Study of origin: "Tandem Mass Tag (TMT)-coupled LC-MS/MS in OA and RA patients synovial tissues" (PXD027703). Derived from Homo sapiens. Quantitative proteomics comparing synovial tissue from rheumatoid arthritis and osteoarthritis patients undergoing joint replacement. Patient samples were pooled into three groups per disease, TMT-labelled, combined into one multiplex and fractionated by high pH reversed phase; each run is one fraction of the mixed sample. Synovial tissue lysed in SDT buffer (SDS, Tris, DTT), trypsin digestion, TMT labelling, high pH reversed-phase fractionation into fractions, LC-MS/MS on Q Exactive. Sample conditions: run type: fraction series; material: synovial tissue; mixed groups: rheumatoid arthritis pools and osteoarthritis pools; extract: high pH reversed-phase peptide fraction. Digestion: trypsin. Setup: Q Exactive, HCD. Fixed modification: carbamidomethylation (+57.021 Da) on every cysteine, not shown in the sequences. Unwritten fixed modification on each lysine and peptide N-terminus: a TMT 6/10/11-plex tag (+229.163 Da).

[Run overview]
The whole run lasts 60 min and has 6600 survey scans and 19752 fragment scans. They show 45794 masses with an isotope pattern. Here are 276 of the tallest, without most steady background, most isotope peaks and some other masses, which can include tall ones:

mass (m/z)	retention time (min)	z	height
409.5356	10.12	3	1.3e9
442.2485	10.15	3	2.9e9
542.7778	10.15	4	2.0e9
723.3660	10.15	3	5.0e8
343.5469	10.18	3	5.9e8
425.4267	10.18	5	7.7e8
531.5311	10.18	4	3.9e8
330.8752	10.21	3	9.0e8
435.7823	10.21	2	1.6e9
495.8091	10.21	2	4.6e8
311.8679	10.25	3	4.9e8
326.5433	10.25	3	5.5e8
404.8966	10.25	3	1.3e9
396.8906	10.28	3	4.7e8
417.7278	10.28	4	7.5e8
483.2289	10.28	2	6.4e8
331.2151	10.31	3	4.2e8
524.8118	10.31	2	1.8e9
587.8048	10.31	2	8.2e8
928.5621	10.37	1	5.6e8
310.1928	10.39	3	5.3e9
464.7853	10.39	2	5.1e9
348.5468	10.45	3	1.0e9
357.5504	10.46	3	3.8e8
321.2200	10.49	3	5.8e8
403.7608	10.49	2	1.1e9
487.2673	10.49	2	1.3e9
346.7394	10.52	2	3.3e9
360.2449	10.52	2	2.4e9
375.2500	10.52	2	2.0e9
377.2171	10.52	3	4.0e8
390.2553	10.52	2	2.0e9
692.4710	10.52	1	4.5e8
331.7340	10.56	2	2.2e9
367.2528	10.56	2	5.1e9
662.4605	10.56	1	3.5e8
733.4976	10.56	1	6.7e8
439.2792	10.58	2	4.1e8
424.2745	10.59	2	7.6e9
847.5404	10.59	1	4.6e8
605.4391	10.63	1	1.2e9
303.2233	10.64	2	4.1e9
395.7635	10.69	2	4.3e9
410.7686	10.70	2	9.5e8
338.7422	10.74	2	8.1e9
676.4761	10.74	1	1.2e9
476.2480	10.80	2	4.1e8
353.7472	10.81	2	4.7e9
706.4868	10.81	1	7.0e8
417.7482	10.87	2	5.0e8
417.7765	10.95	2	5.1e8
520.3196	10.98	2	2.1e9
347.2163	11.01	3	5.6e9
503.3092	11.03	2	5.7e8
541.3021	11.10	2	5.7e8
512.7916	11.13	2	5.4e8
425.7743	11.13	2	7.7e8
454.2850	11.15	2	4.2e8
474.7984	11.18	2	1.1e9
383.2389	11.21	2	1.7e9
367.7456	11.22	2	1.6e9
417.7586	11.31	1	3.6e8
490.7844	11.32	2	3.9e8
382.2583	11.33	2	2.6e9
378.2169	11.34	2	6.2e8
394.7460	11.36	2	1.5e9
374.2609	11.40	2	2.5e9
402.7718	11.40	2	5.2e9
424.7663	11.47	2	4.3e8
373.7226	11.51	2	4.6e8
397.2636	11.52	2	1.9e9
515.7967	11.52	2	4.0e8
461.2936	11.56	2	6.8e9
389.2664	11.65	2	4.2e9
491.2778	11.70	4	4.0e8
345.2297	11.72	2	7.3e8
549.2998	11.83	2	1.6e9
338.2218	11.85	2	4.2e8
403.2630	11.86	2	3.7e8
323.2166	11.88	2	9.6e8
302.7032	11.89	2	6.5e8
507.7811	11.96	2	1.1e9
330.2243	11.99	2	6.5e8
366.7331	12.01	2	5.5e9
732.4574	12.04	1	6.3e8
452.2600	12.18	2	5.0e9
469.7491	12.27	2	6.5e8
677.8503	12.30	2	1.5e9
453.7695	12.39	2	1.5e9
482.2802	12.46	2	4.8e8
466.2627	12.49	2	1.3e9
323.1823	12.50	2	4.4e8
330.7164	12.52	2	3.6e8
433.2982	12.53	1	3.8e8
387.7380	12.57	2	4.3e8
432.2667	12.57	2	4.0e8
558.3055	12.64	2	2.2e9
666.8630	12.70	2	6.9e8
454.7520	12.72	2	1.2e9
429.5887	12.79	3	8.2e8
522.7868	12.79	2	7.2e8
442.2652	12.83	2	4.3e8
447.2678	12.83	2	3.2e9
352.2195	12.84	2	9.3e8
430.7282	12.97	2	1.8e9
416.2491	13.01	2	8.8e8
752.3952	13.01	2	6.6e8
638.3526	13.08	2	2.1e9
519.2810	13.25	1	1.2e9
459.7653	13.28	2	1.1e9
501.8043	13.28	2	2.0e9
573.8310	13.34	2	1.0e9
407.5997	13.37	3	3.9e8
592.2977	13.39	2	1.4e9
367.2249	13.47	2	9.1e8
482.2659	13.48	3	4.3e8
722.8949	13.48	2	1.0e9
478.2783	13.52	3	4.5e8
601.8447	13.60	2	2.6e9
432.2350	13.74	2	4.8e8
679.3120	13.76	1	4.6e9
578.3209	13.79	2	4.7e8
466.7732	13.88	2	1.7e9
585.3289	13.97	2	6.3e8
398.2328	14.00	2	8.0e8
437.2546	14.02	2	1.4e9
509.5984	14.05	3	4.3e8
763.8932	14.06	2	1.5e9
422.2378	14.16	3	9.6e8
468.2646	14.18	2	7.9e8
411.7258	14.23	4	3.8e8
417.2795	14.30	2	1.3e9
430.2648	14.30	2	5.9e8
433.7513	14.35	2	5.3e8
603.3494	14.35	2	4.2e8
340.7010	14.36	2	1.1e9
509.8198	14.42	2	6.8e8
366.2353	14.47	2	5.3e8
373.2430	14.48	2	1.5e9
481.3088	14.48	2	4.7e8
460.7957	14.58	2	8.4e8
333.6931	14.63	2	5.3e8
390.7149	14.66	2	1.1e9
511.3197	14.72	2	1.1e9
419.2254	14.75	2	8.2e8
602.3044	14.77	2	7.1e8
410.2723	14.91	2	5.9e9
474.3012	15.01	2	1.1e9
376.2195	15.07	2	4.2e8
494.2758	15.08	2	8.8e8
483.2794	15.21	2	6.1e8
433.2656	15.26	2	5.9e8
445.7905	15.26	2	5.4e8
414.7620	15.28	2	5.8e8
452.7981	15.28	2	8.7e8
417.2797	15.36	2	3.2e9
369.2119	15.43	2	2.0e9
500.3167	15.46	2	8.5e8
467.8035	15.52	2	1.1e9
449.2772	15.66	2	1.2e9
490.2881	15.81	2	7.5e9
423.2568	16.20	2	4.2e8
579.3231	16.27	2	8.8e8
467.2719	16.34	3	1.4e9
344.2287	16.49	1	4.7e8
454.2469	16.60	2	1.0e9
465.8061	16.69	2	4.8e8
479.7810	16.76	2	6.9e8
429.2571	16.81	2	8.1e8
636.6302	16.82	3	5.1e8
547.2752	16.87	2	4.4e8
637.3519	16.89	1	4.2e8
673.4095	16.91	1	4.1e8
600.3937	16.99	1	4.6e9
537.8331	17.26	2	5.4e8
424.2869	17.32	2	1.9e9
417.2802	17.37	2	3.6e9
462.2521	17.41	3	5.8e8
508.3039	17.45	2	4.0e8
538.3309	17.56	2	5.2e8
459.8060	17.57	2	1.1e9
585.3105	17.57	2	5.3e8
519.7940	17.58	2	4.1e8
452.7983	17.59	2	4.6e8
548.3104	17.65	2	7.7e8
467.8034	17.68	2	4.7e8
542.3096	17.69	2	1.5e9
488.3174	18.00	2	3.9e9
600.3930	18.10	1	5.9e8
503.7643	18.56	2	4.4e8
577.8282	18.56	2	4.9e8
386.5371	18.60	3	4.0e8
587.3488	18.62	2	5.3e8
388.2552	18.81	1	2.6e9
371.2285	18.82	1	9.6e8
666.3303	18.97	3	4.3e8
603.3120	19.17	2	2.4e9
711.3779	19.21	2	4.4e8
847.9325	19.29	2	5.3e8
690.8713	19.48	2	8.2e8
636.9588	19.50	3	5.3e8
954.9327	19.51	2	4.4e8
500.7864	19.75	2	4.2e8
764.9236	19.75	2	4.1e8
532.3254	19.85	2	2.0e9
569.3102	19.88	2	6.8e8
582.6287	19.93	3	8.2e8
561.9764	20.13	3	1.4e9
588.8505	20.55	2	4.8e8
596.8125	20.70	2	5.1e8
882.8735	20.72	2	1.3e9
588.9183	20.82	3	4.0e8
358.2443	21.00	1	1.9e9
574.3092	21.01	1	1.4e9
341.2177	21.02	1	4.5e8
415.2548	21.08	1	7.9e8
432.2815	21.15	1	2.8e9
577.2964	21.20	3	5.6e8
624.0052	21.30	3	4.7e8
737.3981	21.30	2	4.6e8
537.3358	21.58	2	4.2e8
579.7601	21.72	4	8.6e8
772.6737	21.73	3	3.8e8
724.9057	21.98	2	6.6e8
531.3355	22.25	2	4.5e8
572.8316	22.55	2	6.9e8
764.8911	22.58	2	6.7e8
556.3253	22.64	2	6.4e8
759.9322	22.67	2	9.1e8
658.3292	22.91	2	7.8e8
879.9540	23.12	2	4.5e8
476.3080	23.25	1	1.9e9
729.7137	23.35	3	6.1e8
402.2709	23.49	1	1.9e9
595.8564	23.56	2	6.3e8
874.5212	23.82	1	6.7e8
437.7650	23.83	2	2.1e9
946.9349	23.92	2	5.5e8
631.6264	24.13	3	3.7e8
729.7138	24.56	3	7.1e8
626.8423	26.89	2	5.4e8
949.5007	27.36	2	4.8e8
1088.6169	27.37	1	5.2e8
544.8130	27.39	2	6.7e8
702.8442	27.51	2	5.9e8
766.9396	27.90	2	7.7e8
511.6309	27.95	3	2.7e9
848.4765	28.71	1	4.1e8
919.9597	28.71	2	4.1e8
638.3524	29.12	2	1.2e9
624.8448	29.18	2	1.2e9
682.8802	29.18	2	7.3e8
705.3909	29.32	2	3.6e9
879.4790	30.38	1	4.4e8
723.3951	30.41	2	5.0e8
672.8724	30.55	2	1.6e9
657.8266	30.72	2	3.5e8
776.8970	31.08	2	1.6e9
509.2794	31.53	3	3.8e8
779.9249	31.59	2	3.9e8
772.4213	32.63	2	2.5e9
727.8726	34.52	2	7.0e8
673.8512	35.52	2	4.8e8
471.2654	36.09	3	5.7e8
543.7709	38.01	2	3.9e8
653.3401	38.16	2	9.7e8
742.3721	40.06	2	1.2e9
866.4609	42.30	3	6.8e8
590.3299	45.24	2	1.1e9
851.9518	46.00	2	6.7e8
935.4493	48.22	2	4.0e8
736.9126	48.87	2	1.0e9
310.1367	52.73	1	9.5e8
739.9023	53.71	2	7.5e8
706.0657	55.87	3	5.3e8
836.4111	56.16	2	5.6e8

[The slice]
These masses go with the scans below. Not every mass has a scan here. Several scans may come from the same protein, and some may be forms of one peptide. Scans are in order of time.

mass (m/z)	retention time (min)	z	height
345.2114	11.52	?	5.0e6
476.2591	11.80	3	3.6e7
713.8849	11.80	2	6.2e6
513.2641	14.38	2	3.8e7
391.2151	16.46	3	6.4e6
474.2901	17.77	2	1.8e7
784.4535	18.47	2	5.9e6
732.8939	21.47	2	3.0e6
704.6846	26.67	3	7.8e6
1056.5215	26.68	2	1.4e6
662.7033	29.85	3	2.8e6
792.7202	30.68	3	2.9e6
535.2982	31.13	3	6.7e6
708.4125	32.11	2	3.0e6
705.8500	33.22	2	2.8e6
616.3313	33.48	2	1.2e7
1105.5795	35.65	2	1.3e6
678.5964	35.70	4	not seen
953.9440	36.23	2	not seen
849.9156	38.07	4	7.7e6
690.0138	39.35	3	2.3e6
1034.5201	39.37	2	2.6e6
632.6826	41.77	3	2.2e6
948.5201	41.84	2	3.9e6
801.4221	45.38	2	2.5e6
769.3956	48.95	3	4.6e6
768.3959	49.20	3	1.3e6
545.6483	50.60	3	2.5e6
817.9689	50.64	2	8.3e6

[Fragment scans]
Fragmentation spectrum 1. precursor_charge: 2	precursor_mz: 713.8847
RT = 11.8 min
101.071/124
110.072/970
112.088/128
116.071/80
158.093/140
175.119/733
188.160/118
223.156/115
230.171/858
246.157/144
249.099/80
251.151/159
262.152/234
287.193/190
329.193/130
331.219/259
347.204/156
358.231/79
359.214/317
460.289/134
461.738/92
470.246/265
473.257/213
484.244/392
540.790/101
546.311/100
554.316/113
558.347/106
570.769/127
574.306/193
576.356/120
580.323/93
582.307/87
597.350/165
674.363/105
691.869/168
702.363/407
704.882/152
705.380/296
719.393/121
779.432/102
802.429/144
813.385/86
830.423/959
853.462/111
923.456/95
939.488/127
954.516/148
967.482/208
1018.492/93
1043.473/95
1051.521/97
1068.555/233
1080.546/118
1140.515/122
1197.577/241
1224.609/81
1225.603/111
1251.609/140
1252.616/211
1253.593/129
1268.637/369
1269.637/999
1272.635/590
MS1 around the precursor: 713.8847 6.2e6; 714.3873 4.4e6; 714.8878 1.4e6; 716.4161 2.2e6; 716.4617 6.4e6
What each peak is:
- 101.07: Imm-Q
- 110.07: Imm-H
- 112.09: Imm-R-NH3
- 158.09: y1-NH3+
- 175.12: y1+
- 223.16: internal HI-CO
- 230.17: whole tag
- 246.16: y2+
- 251.15: internal HI
- 329.19: y3-H2O+
- 331.22: a1+
- 347.20: y3+
- 359.21: b1+
- 460.29: y4+
- 473.26: b2+
- 484.24: b6++
- 540.79: b7++
- 546.31: a3+
- 574.31: b3+
- 580.32: y5-NH3+
- 582.31: b8-H2O++
- 597.35: y5+
- 702.36: b4+
- 704.88: p-H2O++
- 802.43: a5+
- 830.42: b5+
- 853.46: y7+
- 939.49: a6+
- 954.52: y8+
- 967.48: b6+
- 1051.52: y9-NH3+
- 1068.56: y9+
First choice: ENTQQHITAR - very strong
Source protein: Cathepsin G (CTSG, P08311)

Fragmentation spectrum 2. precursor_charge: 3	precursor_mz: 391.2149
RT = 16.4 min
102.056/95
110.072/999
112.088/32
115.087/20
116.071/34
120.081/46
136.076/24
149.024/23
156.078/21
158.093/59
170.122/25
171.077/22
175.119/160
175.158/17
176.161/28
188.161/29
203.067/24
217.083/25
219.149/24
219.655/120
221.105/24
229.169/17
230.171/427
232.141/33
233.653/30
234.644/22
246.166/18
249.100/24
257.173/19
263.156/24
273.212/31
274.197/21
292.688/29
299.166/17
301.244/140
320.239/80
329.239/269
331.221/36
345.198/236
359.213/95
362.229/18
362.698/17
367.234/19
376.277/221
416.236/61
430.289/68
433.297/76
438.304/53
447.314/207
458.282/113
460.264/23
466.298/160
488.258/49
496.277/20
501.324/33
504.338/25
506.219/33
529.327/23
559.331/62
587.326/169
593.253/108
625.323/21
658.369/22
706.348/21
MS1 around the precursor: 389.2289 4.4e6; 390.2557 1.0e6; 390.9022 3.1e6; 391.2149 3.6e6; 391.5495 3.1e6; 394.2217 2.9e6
What each peak is:
- 102.06: Imm-E
- 110.07: Imm-H
- 112.09: Imm-R-NH3
- 158.09: y1-NH3+
- 175.12: y1+
- 203.07: internal SD
- 217.08: internal SE
- 230.17: whole tag
- 233.65: b2++
- 301.24: a1+
- 329.24: b1+
- 438.30: a2+
- 466.30: b2+
- 506.22: y4+
- 593.25: y5+
First choice: VHLSDSER - strong
Source protein: Syndecan-2 (SDC2, P34741)

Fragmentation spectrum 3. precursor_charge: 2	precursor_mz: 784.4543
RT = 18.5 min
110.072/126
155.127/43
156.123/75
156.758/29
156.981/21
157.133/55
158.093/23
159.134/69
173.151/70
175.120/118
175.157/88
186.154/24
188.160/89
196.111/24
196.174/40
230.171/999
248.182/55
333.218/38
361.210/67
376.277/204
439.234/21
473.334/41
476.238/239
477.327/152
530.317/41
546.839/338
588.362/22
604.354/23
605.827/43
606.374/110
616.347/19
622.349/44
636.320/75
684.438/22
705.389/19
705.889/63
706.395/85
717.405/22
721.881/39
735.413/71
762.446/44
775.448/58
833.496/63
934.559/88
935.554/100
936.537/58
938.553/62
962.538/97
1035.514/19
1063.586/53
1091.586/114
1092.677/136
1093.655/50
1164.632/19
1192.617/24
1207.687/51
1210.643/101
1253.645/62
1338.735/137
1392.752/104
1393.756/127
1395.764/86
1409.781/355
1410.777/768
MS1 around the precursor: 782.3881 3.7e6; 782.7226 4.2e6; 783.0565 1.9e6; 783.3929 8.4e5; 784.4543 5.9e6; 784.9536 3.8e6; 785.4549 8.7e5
What each peak is:
- 230.17: whole tag
- 333.22: a1+
- 361.21: b1+
- 376.28: y1+
- 476.24: b2+
- 477.33: y2+
- 546.84: y5++
- 588.36: y3-H2O+
- 604.35: y6++
- 606.37: y3+
- 717.41: y4-H2O+
- 735.41: y4+
- 775.45: p-H2O++
- 833.50: b3+
- 962.54: b4+
- 1063.59: a5+
- 1091.59: b5+
- 1092.68: y5+
- 1164.63: a6+
- 1192.62: b6+
- 1207.69: y6+
First choice: MDKEETK - very strong
Source protein: Calumenin (CALU, O43852) (or a close relative)

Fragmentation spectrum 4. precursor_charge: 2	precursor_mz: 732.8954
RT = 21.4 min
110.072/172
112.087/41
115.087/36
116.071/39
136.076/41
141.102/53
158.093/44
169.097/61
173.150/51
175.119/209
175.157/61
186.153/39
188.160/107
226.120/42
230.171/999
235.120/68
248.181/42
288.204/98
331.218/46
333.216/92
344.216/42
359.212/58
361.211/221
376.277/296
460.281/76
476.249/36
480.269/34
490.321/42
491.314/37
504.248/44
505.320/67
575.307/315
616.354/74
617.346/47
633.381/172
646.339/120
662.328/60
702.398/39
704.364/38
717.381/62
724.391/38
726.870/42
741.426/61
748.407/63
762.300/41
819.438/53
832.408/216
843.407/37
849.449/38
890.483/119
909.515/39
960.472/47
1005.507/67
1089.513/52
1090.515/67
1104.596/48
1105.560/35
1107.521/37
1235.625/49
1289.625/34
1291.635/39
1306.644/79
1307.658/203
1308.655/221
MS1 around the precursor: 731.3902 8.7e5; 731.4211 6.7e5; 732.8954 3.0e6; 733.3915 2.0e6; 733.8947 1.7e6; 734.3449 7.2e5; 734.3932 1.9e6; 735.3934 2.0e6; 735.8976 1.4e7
What each peak is:
- 230.17: whole tag
- 333.22: a1+
- 361.21: b1+
- 376.28: y1+
- 460.28: b2+
- 505.32: y2+
- 575.31: b3+
- 616.35: y3-NH3+
- 633.38: y3+
- 646.34: b4+
- 717.38: b5+
- 748.41: y4+
- 819.44: y5+
- 832.41: b6+
- 890.48: y6+
- 960.47: b7+
- 1005.51: y7+
- 1089.51: b8+
- 1090.52: b8+ iso1
First choice: MVDAADQEK - very strong
Source protein: ADP-ribosylation factor-like protein 8A (ARL8A, Q96BM9)

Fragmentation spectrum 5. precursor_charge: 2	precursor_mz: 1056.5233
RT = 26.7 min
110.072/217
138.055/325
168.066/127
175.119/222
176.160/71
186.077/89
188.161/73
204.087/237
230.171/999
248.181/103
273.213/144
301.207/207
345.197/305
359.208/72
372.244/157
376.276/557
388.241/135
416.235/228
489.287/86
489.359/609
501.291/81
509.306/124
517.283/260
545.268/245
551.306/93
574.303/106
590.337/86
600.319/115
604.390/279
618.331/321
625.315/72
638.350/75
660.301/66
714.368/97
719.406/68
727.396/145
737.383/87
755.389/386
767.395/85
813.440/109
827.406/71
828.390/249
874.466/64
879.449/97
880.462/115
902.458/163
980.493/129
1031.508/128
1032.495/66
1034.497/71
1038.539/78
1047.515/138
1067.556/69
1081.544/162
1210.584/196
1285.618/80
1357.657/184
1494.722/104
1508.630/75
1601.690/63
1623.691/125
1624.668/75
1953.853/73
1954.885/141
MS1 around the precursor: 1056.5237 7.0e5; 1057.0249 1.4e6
What each peak is:
- 110.07: Imm-H
- 230.17: whole tag
- 345.20: b1+
- 376.28: y1+
- 388.24: a2+
- 416.24: b2+
- 489.29: a3+
- 489.36: y2+
- 517.28: b3+
- 590.34: a4+
- 600.32: b4-H2O+
- 604.39: y3+
- 618.33: b4+
- 719.41: y4+
- 727.40: a5+
- 737.38: b5-H2O+
- 755.39: b5+
- 874.47: a6+
- 879.45: y5+
- 902.46: b6+
- 980.49: y6+
- 1031.51: b7+
- 1047.52: p-H2O++
- 1081.54: y7+
- 1210.58: y8+
- 1357.66: y9+
- 1494.72: y10+
- 1623.69: b12+
First choice: DATTHFETTCDDIK - very strong
Source protein: Rab GDP dissociation inhibitor beta (GDI2, P50395)

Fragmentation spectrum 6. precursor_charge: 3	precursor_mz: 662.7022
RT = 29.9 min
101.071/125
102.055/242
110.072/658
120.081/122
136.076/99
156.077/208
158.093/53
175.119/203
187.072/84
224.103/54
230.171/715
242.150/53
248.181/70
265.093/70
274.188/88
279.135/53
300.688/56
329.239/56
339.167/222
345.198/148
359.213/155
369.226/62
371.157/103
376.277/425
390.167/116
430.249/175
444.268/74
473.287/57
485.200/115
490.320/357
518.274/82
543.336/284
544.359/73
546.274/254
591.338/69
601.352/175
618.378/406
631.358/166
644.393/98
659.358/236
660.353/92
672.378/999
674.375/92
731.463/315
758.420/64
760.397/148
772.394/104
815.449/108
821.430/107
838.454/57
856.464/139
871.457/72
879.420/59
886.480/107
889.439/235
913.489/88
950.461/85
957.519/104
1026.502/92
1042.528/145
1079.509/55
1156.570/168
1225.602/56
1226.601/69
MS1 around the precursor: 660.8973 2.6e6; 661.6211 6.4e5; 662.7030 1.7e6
What each peak is:
- 101.07: Imm-Q
- 102.06: Imm-E
- 230.17: whole tag
- 359.21: b1+
- 371.16: internal EPSG
- 376.28: y1+
- 430.25: b2+
- 485.20: internal PSGEN
- 490.32: y2+
- 543.34: b3+
- 601.35: y3-NH3+
- 618.38: y3+
- 672.38: b4+
- 731.46: y4+
- 838.45: b6-H2O+
- 856.46: b6+
- 913.49: b7+
- 1042.53: b8+
- 1156.57: b9+
First choice: EALEPSGENVIQNK - very strong
Source protein: Erlin-1 (ERLIN1, O75477)

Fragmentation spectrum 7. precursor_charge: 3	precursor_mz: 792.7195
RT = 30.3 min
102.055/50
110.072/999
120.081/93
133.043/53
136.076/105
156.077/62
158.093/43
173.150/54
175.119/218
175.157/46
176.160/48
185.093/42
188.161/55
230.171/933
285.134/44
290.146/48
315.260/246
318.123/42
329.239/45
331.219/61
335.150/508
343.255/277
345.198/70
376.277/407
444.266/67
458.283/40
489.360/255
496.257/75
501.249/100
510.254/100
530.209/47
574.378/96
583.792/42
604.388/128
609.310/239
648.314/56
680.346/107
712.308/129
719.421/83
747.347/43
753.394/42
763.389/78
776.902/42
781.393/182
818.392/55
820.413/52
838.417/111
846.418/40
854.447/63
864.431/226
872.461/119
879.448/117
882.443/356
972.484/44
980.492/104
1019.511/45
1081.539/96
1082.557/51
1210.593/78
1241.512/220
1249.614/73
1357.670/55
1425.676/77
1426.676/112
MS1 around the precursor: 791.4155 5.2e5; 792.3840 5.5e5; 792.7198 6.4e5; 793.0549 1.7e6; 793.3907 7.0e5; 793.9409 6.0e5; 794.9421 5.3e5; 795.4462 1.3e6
Compared with scan 5, this peptide measures about 264.10 Da heavier. The peaks in common include scan 5's y2+, y3+, y4+, y5+, y6+, y7+, y8+ and y9+. Shifted by that mass: scan 5's b1+ to 609.31 (b3+ here), b2+ to 680.35 (b4+ here), b3+ to 781.39 (b5+ here), b4+ to 882.44 (b6+ here), b5+ to 1019.51 (b7+ here).
What each peak is:
- 102.06: Imm-E
- 110.07: Imm-H
- 120.08: Imm-F
- 133.04: Imm-C(cam)
- 136.08: Imm-Y
- 230.17: whole tag
- 285.13: internal HF
- 331.22: b1+
- 376.28: y1+
- 489.36: y2+
- 501.25: b7-H2O++
- 510.25: b7++
- 583.79: b8++
- 604.39: y3+
- 609.31: b3+
- 648.31: b9++
- 680.35: b4+
- 719.42: y4+
- 763.39: b5-H2O+
- 781.39: b5+
- 854.45: a6+
- 864.43: b6-H2O+
- 879.45: y5+
- 882.44: b6+
- 980.49: y6+
- 1019.51: b7+
- 1081.54: y7+
- 1210.59: y8+
- 1357.67: y9+
First choice: TYDATTHFETTCDDIK - very strong
Source protein: Rab GDP dissociation inhibitor beta (GDI2, P50395)

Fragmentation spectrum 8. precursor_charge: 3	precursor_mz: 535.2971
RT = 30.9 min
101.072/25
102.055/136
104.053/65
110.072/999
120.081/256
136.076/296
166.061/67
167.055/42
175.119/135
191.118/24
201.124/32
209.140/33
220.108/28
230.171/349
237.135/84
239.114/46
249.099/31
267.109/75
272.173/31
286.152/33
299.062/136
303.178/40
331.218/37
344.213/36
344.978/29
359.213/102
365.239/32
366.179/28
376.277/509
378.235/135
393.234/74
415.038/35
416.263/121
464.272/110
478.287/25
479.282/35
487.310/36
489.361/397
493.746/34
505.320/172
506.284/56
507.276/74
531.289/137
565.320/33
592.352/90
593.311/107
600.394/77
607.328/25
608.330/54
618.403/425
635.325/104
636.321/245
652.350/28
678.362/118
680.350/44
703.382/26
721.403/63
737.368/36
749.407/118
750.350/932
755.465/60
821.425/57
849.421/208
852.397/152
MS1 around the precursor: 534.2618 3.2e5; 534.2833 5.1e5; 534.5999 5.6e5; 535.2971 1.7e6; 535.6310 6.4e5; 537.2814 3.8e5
What each peak is:
- 102.06: Imm-E
- 110.07: Imm-H
- 120.08: Imm-F
- 209.14: internal VH-CO
- 230.17: whole tag
- 237.14: internal VH
- 239.11: internal HE-CO
- 249.10: internal HE-H2O
- 267.11: internal HE
- 331.22: a1+
- 359.21: b1+
- 366.18: internal VHE
- 376.28: y1+
- 378.24: y4++
- 478.29: a2+
- 489.36: y2+
- 493.75: b6++
- 506.28: b2+
- 600.39: y3-H2O+
- 607.33: a3+
- 618.40: y3+
- 635.33: b3+
- 750.35: b4+
- 755.47: y4+
- 821.43: a5+
- 849.42: b5+
First choice: EFEDVHELK - very strong
Source protein: Leucine-rich repeat-containing protein 17 (LRRC17, Q8N6Y2)

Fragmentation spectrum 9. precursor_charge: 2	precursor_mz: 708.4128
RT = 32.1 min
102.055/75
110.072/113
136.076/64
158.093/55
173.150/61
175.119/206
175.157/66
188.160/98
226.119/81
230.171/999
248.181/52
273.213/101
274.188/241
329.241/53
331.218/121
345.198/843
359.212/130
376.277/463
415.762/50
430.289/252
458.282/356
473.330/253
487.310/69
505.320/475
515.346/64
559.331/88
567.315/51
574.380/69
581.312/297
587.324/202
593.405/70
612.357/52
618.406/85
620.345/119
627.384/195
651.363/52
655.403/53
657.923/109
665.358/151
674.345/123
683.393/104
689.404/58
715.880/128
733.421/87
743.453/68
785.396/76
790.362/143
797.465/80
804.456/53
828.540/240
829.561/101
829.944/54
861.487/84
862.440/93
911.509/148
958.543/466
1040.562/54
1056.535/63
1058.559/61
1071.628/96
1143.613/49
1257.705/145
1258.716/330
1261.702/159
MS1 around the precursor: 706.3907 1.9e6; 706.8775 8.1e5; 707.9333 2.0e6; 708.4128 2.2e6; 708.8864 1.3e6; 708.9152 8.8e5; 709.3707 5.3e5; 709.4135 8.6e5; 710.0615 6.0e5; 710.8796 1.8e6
What each peak is:
- 102.06: Imm-E
- 226.12: internal PGA
- 230.17: whole tag
- 345.20: b1+
- 376.28: y1+
- 430.29: a2+
- 458.28: b2+
- 487.31: y2-H2O+
- 505.32: y2+
- 612.36: b4+
- 620.35: y3+
- 655.40: a5+
- 683.39: b5+
- 861.49: y6+
- 911.51: b7+
- 958.54: y7+
- 1071.63: y8+
First choice: DLPGALDEK - very strong
Source protein: ADP-ribosylation factor-like protein 8A (ARL8A, Q96BM9)

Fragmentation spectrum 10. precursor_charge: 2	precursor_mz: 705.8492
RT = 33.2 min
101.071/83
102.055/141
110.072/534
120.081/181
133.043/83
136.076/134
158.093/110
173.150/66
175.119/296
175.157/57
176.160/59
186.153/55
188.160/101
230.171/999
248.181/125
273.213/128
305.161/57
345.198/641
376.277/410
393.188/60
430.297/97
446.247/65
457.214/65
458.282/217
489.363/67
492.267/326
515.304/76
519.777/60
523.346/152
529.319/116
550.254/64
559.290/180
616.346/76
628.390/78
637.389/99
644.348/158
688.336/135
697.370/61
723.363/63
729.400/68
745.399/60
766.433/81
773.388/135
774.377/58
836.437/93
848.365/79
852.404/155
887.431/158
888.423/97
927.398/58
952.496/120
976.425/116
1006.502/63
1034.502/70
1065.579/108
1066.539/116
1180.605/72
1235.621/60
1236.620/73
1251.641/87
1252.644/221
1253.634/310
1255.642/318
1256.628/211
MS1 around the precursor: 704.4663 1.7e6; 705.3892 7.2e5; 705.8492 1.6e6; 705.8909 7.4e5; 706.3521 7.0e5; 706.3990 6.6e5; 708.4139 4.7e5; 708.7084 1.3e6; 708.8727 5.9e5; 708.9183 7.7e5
What each peak is:
- 101.07: Imm-Q
- 102.06: Imm-E
- 120.08: Imm-F
- 133.04: Imm-C(cam)
- 158.09: y1-NH3+
- 175.12: y1+
- 230.17: whole tag
- 305.16: y2-NH3+
- 345.20: b1+
- 559.29: b3+
- 688.34: b4+
- 723.36: y5+
- 848.37: b5+
- 852.40: y6+
- 976.43: b6+
First choice: DVDECQLFR - very strong
Source protein: Latent-transforming growth factor beta-binding protein 4 (LTBP4, Q8N2S1)
Likely co-fragmented peptide: DLGEENFK [z=2] - y1+ 376.28, b2+ 458.28, b3+ 515.30, y2+ 523.35, y3+ 637.39, b4+ 644.35, y4+ 766.43, b5+ 773.39, b6+ 887.43, y6+ 952.50, b7+ 1034.50, y7+ 1065.58

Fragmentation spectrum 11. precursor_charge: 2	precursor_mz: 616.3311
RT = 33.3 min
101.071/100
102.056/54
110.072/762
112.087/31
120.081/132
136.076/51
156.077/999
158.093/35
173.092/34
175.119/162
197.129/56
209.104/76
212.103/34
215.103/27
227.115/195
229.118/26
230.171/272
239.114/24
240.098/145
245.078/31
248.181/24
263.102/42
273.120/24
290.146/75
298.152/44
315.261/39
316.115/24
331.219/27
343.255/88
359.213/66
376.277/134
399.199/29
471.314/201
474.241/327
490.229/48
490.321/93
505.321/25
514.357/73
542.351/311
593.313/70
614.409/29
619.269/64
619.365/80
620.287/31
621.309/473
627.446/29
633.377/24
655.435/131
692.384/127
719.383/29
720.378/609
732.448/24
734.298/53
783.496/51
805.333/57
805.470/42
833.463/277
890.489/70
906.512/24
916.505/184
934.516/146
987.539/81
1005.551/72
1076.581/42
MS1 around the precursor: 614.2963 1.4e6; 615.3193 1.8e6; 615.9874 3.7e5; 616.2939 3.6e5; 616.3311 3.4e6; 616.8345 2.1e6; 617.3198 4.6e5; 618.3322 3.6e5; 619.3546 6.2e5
What each peak is:
- 102.06: Imm-E
- 110.07: Imm-H
- 120.08: Imm-F
- 156.08: y1+
- 173.09: internal TA
- 209.10: y2-H2O+
- 227.12: y2+
- 230.17: whole tag
- 263.10: internal DF
- 298.15: y3+
- 331.22: a1+
- 359.21: b1+
- 399.20: y4+
- 474.24: b2+
- 593.31: a3+
- 621.31: b3+
- 692.38: a4+
- 720.38: b4+
- 805.47: a5+
- 833.46: b5+
- 906.51: a6+
- 916.51: b6-H2O+
- 934.52: b6+
- 987.54: b7-H2O+
- 1005.55: b7+
- 1076.58: b8+
First choice: EDFVLTAAH - very strong
Source protein: Cathepsin G (CTSG, P08311)

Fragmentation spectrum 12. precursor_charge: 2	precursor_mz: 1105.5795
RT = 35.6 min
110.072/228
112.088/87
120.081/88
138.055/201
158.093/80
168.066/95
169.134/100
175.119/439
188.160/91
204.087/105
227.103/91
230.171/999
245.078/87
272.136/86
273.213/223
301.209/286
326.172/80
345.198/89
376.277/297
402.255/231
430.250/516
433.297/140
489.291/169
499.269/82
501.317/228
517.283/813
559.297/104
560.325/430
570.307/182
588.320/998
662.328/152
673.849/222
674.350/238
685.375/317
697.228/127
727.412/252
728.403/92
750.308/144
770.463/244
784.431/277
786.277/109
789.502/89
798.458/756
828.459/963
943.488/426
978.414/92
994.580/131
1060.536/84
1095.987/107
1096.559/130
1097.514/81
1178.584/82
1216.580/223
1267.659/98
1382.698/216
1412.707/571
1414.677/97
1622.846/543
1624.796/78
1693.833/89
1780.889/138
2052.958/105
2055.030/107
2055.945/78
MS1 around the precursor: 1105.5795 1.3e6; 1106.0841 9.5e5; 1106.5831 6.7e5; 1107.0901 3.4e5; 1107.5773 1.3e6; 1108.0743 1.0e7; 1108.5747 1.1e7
What each peak is:
- 112.09: Imm-R-NH3
- 158.09: y1-NH3+
- 175.12: y1+
- 227.10: internal PE
- 230.17: whole tag
- 272.14: y2-NH3+
- 273.21: a1+
- 301.21: b1+
- 326.17: internal PEV
- 402.26: a2+
- 430.25: b2+
- 489.29: a3+
- 499.27: b3-H2O+
- 501.32: y4+
- 517.28: b3+
- 560.33: a4+
- 570.31: b4-H2O+
- 588.32: b4+
- 685.38: b5+
- 727.41: y6+
- 770.46: a6+
- 798.46: b6+
- 828.46: y7+
- 943.49: y8+
- 994.58: b8+
- 1216.58: y11+
- 1382.70: b12+
- 1412.71: y13+
- 1622.85: y15+
First choice: AESAPLPVSADDTPEVLNR - very strong
Source protein: Phosphatidate cytidylyltransferase 2 (CDS2, O95674)

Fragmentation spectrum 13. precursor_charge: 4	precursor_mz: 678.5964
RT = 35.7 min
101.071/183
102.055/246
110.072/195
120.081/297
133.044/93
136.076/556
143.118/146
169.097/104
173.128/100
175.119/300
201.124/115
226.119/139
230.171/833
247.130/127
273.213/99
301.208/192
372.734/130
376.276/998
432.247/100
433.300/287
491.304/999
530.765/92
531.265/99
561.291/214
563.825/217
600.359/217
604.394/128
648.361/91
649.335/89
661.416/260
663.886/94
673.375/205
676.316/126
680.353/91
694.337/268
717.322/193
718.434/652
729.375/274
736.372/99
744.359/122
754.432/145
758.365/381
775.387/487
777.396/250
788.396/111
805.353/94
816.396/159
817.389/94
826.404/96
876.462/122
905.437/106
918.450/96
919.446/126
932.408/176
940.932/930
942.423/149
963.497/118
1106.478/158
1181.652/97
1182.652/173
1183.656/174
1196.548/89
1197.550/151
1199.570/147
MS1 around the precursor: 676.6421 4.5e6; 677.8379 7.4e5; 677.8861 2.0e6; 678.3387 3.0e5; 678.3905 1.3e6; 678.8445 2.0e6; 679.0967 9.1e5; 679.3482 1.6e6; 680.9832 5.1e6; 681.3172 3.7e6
What each peak is:
- 101.07: Imm-Q
- 102.06: Imm-E
- 136.08: Imm-Y
- 230.17: whole tag
- 273.21: a1+
- 301.21: b1+
- 376.28: y1+
- 432.25: b2+
- 491.30: y2+
- 530.77: b7++
- 531.27: b7++ iso1
- 561.29: b3+
- 604.39: y3+
- 661.42: y4+
- 694.34: b10++
- 718.43: y5+
- 758.37: b11++
- 775.39: b5+
- 932.41: b14-NH3++
- 940.93: b14++
- 1197.55: y19-NH3++
First choice: AMEVDERPTEQYSDIGGLDK - very strong
Source protein: 26S proteasome regulatory subunit 6A (PSMC3, P17980)

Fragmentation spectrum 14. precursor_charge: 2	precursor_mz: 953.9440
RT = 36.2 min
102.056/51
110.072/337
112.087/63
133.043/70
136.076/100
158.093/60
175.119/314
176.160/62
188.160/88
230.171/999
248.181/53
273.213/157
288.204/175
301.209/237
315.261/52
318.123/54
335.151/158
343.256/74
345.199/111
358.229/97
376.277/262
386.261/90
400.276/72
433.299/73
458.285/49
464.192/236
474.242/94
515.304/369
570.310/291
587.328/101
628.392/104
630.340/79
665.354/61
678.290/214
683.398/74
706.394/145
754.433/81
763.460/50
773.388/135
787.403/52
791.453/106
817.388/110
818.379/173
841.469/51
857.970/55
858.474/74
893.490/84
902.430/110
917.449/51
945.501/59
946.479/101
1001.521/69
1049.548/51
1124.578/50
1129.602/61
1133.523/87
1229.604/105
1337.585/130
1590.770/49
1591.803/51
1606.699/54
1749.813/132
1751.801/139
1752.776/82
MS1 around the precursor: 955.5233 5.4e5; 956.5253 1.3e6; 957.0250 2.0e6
What each peak is:
- 102.06: Imm-E
- 112.09: Imm-R-NH3
- 133.04: Imm-C(cam)
- 158.09: y1-NH3+
- 175.12: y1+
- 230.17: whole tag
- 273.21: a1+
- 301.21: b1+
- 318.12: y2-NH3+
- 335.15: y2+
- 358.23: b2+
- 464.19: y3+
- 570.31: b4+
- 678.29: y5+
- 683.40: b5+
- 754.43: b6+
- 841.47: b7+
- 1229.60: b10+
- 1337.59: y11+
- 1606.70: y14+
First choice: AGPDLASCLDVDECR - very strong
Source protein: Latent-transforming growth factor beta-binding protein 4 (LTBP4, Q8N2S1)

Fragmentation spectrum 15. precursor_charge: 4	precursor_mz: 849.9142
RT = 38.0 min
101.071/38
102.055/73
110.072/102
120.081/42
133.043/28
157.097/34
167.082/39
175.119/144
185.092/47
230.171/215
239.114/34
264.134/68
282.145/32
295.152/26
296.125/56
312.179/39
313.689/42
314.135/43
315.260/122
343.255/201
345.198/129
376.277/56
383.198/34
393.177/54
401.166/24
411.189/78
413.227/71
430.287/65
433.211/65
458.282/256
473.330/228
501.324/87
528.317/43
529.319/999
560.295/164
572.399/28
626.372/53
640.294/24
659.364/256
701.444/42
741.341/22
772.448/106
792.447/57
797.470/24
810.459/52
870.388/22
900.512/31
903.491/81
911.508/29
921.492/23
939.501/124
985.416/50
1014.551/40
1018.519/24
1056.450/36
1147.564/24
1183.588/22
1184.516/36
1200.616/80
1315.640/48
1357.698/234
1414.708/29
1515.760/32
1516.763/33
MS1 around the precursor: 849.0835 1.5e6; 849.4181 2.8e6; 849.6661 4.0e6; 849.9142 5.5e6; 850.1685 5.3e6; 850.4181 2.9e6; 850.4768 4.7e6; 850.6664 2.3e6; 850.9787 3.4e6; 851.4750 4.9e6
What each peak is: no assignments
First choice: none found

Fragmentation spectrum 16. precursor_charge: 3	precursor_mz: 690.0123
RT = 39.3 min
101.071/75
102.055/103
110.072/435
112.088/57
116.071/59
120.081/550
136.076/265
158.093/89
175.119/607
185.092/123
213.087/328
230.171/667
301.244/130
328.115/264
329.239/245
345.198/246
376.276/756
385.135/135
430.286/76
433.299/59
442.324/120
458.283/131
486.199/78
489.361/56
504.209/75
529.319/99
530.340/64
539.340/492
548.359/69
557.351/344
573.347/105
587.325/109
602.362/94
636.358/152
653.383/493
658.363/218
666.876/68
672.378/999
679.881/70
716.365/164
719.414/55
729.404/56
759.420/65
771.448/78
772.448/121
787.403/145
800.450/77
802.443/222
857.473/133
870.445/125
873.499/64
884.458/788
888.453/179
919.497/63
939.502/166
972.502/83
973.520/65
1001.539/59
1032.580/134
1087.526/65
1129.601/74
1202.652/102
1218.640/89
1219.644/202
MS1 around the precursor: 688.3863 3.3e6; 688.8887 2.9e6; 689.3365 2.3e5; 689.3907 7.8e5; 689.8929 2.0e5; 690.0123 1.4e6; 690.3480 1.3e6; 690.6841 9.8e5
What each peak is:
- 120.08: Imm-F
- 136.08: Imm-Y
- 185.09: internal DP-CO
- 213.09: internal DP
- 230.17: whole tag
- 301.24: a1+
- 328.12: internal DDP
- 329.24: b1+
- 376.28: y1+
- 385.14: internal PDDG
- 442.32: b2+
- 539.34: y2+
- 557.35: b3+
- 636.36: y3-NH3+
- 653.38: y3+
- 672.38: b4+
- 800.45: y4+
- 857.47: y5+
- 884.46: b6+
- 972.50: y6+
- 1087.53: y7+
First choice: VLDDPDPDDGFNYK - very strong
Source protein: Calumenin (CALU, O43852)

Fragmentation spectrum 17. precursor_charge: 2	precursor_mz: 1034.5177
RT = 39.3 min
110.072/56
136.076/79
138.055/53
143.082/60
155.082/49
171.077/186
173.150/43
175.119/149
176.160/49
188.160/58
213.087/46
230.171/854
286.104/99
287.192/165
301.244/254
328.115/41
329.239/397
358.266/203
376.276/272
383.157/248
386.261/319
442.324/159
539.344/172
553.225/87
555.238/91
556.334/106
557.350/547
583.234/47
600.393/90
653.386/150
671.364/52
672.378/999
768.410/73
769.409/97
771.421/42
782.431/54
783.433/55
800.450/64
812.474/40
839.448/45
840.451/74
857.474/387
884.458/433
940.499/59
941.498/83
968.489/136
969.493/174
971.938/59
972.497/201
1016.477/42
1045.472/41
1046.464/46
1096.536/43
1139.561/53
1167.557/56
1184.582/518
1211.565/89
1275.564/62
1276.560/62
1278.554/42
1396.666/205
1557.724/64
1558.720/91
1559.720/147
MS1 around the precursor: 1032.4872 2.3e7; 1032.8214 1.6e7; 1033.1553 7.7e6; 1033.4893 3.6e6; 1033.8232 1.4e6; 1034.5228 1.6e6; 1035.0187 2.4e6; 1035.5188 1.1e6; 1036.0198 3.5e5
Same neutral mass as scan 16, in a different charge state and at about the same time. Shared peaks include that scan's b4+, b6+, y1+, y2+, y3+, y4+, y5+ and y6+.
What each peak is:
- 136.08: Imm-Y
- 213.09: internal DP
- 230.17: whole tag
- 301.24: a1+
- 328.12: internal DDP
- 329.24: b1+
- 358.27: y1-H2O+
- 376.28: y1+
- 442.32: b2+
- 539.34: y2+
- 557.35: b3+
- 653.39: y3+
- 672.38: b4+
- 783.43: y4-NH3+
- 800.45: y4+
- 840.45: y5-NH3+
- 857.47: y5+
- 884.46: b6+
- 972.50: y6+
- 1096.54: b8+
- 1167.56: y8-NH3+
- 1184.58: y8+
- 1211.57: b9+
- 1396.67: y10+
First choice: VLDDPDPDDGFNYK - very strong
Source protein: Calumenin (CALU, O43852)

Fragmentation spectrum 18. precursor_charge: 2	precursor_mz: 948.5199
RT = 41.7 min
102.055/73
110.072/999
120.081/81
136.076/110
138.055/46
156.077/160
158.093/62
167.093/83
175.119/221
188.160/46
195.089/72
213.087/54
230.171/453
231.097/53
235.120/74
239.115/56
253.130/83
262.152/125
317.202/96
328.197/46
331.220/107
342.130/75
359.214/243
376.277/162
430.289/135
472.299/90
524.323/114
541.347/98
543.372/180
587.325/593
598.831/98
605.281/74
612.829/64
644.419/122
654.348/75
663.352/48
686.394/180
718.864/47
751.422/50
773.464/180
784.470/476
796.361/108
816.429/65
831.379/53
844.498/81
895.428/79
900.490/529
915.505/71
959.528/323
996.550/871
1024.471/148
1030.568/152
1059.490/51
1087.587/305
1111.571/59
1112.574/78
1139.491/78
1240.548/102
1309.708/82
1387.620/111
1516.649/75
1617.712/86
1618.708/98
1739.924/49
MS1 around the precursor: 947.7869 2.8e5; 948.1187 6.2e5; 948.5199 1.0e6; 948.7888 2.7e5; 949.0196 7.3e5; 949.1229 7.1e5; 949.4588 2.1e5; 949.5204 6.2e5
What each peak is:
- 102.06: Imm-E
- 158.09: y1-NH3+
- 175.12: y1+
- 230.17: whole tag
- 328.20: y3-NH3+
- 331.22: a1+
- 359.21: b1+
- 472.30: b2+
- 524.32: y5-NH3+
- 541.35: y5+
- 587.33: b3+
- 686.39: b4+
- 784.47: y8+
- 900.49: b6+
- 996.55: y10+
- 1111.57: y11+
- 1112.57: b8+
- 1309.71: y13+
First choice: ELDVVDPDGSVPVGLR - very strong
Source protein: Leiomodin-1 (LMOD1, P29536)

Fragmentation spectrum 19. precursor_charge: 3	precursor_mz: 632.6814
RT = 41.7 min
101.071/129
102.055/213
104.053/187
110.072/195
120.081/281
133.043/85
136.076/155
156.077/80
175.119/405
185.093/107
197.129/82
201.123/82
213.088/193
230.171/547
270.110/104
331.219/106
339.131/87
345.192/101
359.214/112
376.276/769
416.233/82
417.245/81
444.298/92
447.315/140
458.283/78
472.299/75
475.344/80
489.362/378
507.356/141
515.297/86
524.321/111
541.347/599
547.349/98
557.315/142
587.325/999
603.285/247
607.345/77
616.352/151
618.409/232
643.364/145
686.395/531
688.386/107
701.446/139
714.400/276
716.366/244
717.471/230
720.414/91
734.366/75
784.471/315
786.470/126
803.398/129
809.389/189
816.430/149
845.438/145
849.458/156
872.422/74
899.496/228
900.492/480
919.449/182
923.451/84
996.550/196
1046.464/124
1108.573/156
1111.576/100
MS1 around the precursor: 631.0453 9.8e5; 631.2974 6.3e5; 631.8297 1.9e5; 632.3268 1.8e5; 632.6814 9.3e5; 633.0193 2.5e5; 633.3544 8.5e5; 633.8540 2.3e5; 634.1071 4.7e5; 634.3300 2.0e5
The same neutral mass as scan 18, at another charge and at about the same time. Recurring here: scan 18's b3+, b4+, b6+, y1+, y5+, y8+, y10+ and y11+.
What each peak is:
- 102.06: Imm-E
- 175.12: y1+
- 230.17: whole tag
- 270.11: internal PDG
- 331.22: a1+
- 359.21: b1+
- 444.30: y4+
- 472.30: b2+
- 524.32: y5-NH3+
- 541.35: y5+
- 587.33: b3+
- 686.40: b4+
- 784.47: y8+
- 899.50: y9+
- 900.49: b6+
- 996.55: y10+
- 1111.58: y11+
First choice: ELDVVDPDGSVPVGLR - very strong
Source protein: Leiomodin-1 (LMOD1, P29536)
Likely co-fragmented peptide: LTFEELER [z=2] - y3+ 417.25, b4+ 720.41, b5+ 849.46, y7+ 923.45

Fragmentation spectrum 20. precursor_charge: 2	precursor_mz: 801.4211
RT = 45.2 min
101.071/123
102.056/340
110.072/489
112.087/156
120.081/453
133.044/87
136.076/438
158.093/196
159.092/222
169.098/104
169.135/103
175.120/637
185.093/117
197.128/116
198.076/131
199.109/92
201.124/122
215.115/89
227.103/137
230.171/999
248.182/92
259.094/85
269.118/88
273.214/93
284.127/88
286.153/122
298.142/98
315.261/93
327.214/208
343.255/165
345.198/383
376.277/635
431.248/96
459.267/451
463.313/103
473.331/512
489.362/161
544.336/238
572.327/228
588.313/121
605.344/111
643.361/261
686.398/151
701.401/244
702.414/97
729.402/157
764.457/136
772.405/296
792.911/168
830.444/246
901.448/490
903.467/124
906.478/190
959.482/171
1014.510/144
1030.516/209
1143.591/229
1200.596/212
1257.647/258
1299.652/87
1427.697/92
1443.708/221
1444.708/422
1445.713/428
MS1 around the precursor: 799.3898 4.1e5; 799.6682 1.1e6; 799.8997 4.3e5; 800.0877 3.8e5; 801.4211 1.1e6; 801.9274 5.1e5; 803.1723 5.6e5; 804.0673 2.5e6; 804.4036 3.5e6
What each peak is:
- 102.06: Imm-E
- 112.09: Imm-R-NH3
- 158.09: y1-NH3+
- 175.12: y1+
- 215.12: y2-NH3+
- 230.17: whole tag
- 286.15: y3-NH3+
- 345.20: b1+
- 431.25: a2+
- 459.27: y5+
- 544.34: a3+
- 572.33: b3+
- 588.31: y6+
- 643.36: b4+
- 701.40: y7+
- 772.41: b5+
- 792.91: p-NH3++
- 830.44: y8+
- 901.45: b6+
- 959.48: y9+
- 1030.52: y10+
- 1143.59: b8+
- 1200.60: b9+
- 1257.65: y12+
- 1299.65: b10+
First choice: DNLAEELEGVAGR - very strong
Source protein: Nestin (NES, P48681)

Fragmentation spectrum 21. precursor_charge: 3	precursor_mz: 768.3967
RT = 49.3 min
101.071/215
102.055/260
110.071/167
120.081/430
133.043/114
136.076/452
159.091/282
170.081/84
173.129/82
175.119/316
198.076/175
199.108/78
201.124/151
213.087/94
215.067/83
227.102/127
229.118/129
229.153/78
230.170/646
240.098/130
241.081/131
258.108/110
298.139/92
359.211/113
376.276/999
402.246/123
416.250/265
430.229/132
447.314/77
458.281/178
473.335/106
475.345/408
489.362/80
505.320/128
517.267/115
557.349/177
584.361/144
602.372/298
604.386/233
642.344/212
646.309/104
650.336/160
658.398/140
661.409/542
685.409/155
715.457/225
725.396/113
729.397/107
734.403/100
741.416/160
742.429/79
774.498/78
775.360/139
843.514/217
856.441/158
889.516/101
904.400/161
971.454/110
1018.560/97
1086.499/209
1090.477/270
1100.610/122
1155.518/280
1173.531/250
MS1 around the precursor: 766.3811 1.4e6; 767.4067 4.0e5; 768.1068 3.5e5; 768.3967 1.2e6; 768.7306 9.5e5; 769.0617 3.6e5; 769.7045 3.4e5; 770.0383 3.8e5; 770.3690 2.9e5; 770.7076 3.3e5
What each peak is:
- 101.07: Imm-Q
- 102.06: Imm-E
- 159.09: Imm-W
- 175.12: y1+
- 230.17: whole tag
- 402.25: y3+
- 517.27: y4+
- 584.36: b4-H2O+
- 602.37: b4+
- 646.31: y5+
- 715.46: b5+
- 775.36: y6+
- 843.51: b6+
- 904.40: y7+
- 1090.48: y8+
- 1100.61: b8+
First choice: VVSSLQQEIWEEEDLNR - very strong
Source protein: Nestin (NES, P48681)
Likely co-fragmented peptide: WPEVDDDSIEDLGEVK [z=3] - y1+ 376.28, y2+ 475.35, y3+ 604.39, b3+ 642.34, y4+ 661.41, b4+ 741.42, y5+ 774.50, b5+ 856.44, y6+ 889.52, y7+ 1018.56, b7+ 1086.50, b8+ 1173.53

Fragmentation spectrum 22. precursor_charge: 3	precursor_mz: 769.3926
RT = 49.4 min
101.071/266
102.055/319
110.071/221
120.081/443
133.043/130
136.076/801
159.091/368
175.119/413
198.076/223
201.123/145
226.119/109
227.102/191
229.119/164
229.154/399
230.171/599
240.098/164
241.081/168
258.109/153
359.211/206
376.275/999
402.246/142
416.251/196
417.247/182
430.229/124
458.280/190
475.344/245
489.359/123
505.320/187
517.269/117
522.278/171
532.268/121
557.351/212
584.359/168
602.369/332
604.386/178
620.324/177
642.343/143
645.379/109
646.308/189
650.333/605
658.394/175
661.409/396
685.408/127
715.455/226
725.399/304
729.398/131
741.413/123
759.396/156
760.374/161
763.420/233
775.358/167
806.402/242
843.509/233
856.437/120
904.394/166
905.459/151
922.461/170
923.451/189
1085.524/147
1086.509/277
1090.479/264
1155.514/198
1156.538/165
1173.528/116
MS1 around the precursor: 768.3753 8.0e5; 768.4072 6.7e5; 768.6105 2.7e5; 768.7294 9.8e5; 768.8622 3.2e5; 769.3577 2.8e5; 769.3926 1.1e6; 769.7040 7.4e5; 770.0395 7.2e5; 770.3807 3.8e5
What each peak is:
- 101.07: Imm-Q
- 102.06: Imm-E
- 159.09: Imm-W
- 175.12: y1+
- 230.17: whole tag
- 402.25: y3+
- 517.27: y4+
- 584.36: b4-H2O+
- 602.37: b4+
- 646.31: y5+
- 715.46: b5+
- 775.36: y6+
- 843.51: b6+
- 904.39: y7+
- 1090.48: y8+
First choice: VVSSLQQ(deam)EIWEEEDLNR with an M+2 precursor - moderate; alternatively VVSSLQQEIWEEEDLNR with an M+3 precursor - very weak
Source protein: Nestin (NES, P48681)

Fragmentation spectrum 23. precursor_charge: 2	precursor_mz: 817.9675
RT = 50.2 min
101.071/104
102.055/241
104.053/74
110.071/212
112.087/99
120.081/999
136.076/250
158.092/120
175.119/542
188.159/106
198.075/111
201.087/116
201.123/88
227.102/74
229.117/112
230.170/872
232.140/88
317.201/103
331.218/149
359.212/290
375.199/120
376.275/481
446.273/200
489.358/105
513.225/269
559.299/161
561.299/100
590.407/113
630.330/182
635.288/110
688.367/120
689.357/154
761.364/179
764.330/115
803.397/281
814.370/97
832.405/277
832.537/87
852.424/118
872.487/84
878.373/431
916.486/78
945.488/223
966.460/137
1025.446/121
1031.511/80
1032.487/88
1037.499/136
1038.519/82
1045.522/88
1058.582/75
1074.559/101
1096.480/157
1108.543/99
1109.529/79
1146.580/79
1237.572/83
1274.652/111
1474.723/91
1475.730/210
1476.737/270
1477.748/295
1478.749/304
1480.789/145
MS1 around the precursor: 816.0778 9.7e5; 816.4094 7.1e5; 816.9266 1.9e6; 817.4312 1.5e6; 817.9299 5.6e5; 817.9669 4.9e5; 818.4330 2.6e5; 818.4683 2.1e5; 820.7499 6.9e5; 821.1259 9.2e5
What each peak is:
- 102.06: Imm-E
- 230.17: whole tag
- 317.20: b1+
- 376.28: y1+
- 489.36: y2+
- 590.41: y3+
- 688.37: b4+
- 803.40: b5+
- 832.54: y5+
- 916.49: b6+
- 1045.52: b7+
- 1058.58: y7-H2O+
- 1146.58: b8+
First choice: SLEEDLETLK - strong
Source protein: Nestin (NES, P48681)
Likely co-fragmented peptide: EAEAMALLAEAER [z=2] - y1+ 175.12, y3+ 375.20, b4+ 630.33, b5+ 761.36, b6+ 832.41, y8+ 872.49, b7+ 945.49, y10+ 1074.56

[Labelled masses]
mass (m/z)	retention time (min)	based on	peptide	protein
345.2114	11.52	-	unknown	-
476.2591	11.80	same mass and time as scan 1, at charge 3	ENTQQHITAR	CTSG
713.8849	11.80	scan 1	ENTQQHITAR	CTSG
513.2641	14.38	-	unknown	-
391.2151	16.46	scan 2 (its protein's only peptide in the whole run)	VHLSDSER	SDC2 (rests on one peptide)
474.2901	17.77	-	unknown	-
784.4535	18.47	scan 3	MDKEETK	CALU (or a close relative)
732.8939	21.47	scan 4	MVDAADQEK	ARL8A
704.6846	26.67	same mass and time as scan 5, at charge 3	DATTHFETTCDDIK	GDI2
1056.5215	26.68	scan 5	DATTHFETTCDDIK	GDI2
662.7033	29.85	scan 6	EALEPSGENVIQNK	ERLIN1
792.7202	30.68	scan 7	TYDATTHFETTCDDIK	GDI2
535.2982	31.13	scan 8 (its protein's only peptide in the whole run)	EFEDVHELK	LRRC17 (rests on one peptide)
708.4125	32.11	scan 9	DLPGALDEK	ARL8A
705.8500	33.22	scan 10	DVDECQLFR	LTBP4
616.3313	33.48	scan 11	EDFVLTAAH	CTSG
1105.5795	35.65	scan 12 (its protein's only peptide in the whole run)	AESAPLPVSADDTPEVLNR	CDS2 (rests on one peptide)
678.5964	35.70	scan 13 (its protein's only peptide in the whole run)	AMEVDERPTEQYSDIGGLDK	PSMC3 (rests on one peptide)
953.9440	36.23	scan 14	AGPDLASCLDVDECR	LTBP4
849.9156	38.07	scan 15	unknown	-
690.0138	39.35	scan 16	VLDDPDPDDGFNYK	CALU
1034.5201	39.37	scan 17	VLDDPDPDDGFNYK	CALU
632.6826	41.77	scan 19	ELDVVDPDGSVPVGLR	LMOD1
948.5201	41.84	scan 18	ELDVVDPDGSVPVGLR	LMOD1
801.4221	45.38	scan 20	DNLAEELEGVAGR	NES
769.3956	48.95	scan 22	VVSSLQQ(deam)EIWEEEDLNR with an M+2 precursor (uncertain)	NES
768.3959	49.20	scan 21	VVSSLQQEIWEEEDLNR	NES
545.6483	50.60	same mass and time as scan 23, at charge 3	SLEEDLETLK	NES
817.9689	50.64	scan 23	SLEEDLETLK	NES

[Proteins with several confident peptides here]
- Scans 1 and 11: 2 peptides of Cathepsin G (CTSG, P08311). These scans cover residues 56-64 and 83-92 of its 255 residues.
- Scans 3, 16 and 17: 2 peptides of Calumenin (CALU, O43852). These scans cover residues 137-150 and 249-255 of its 315 residues. 1 of the peptides could also come from a close relative.
- Scans 4 and 9: 2 peptides of ADP-ribosylation factor-like protein 8A (ARL8A, Q96BM9). These scans cover residues 95-103 and 133-141 of its 186 residues.
- Scans 5 and 7: 2 peptides of Rab GDP dissociation inhibitor beta (GDI2, P50395). These scans cover residues 403-418 of its 445 residues.
- Scans 10 and 14: 2 peptides of Latent-transforming growth factor beta-binding protein 4 (LTBP4, Q8N2S1). These scans cover residues 952-966 and 1253-1261 of its 1624 residues.
- Scans 20, 21, 22 and 23: 3 peptides of Nestin (NES, P48681). These scans cover residues 82-94, 515-531 and 578-587 of its 1621 residues.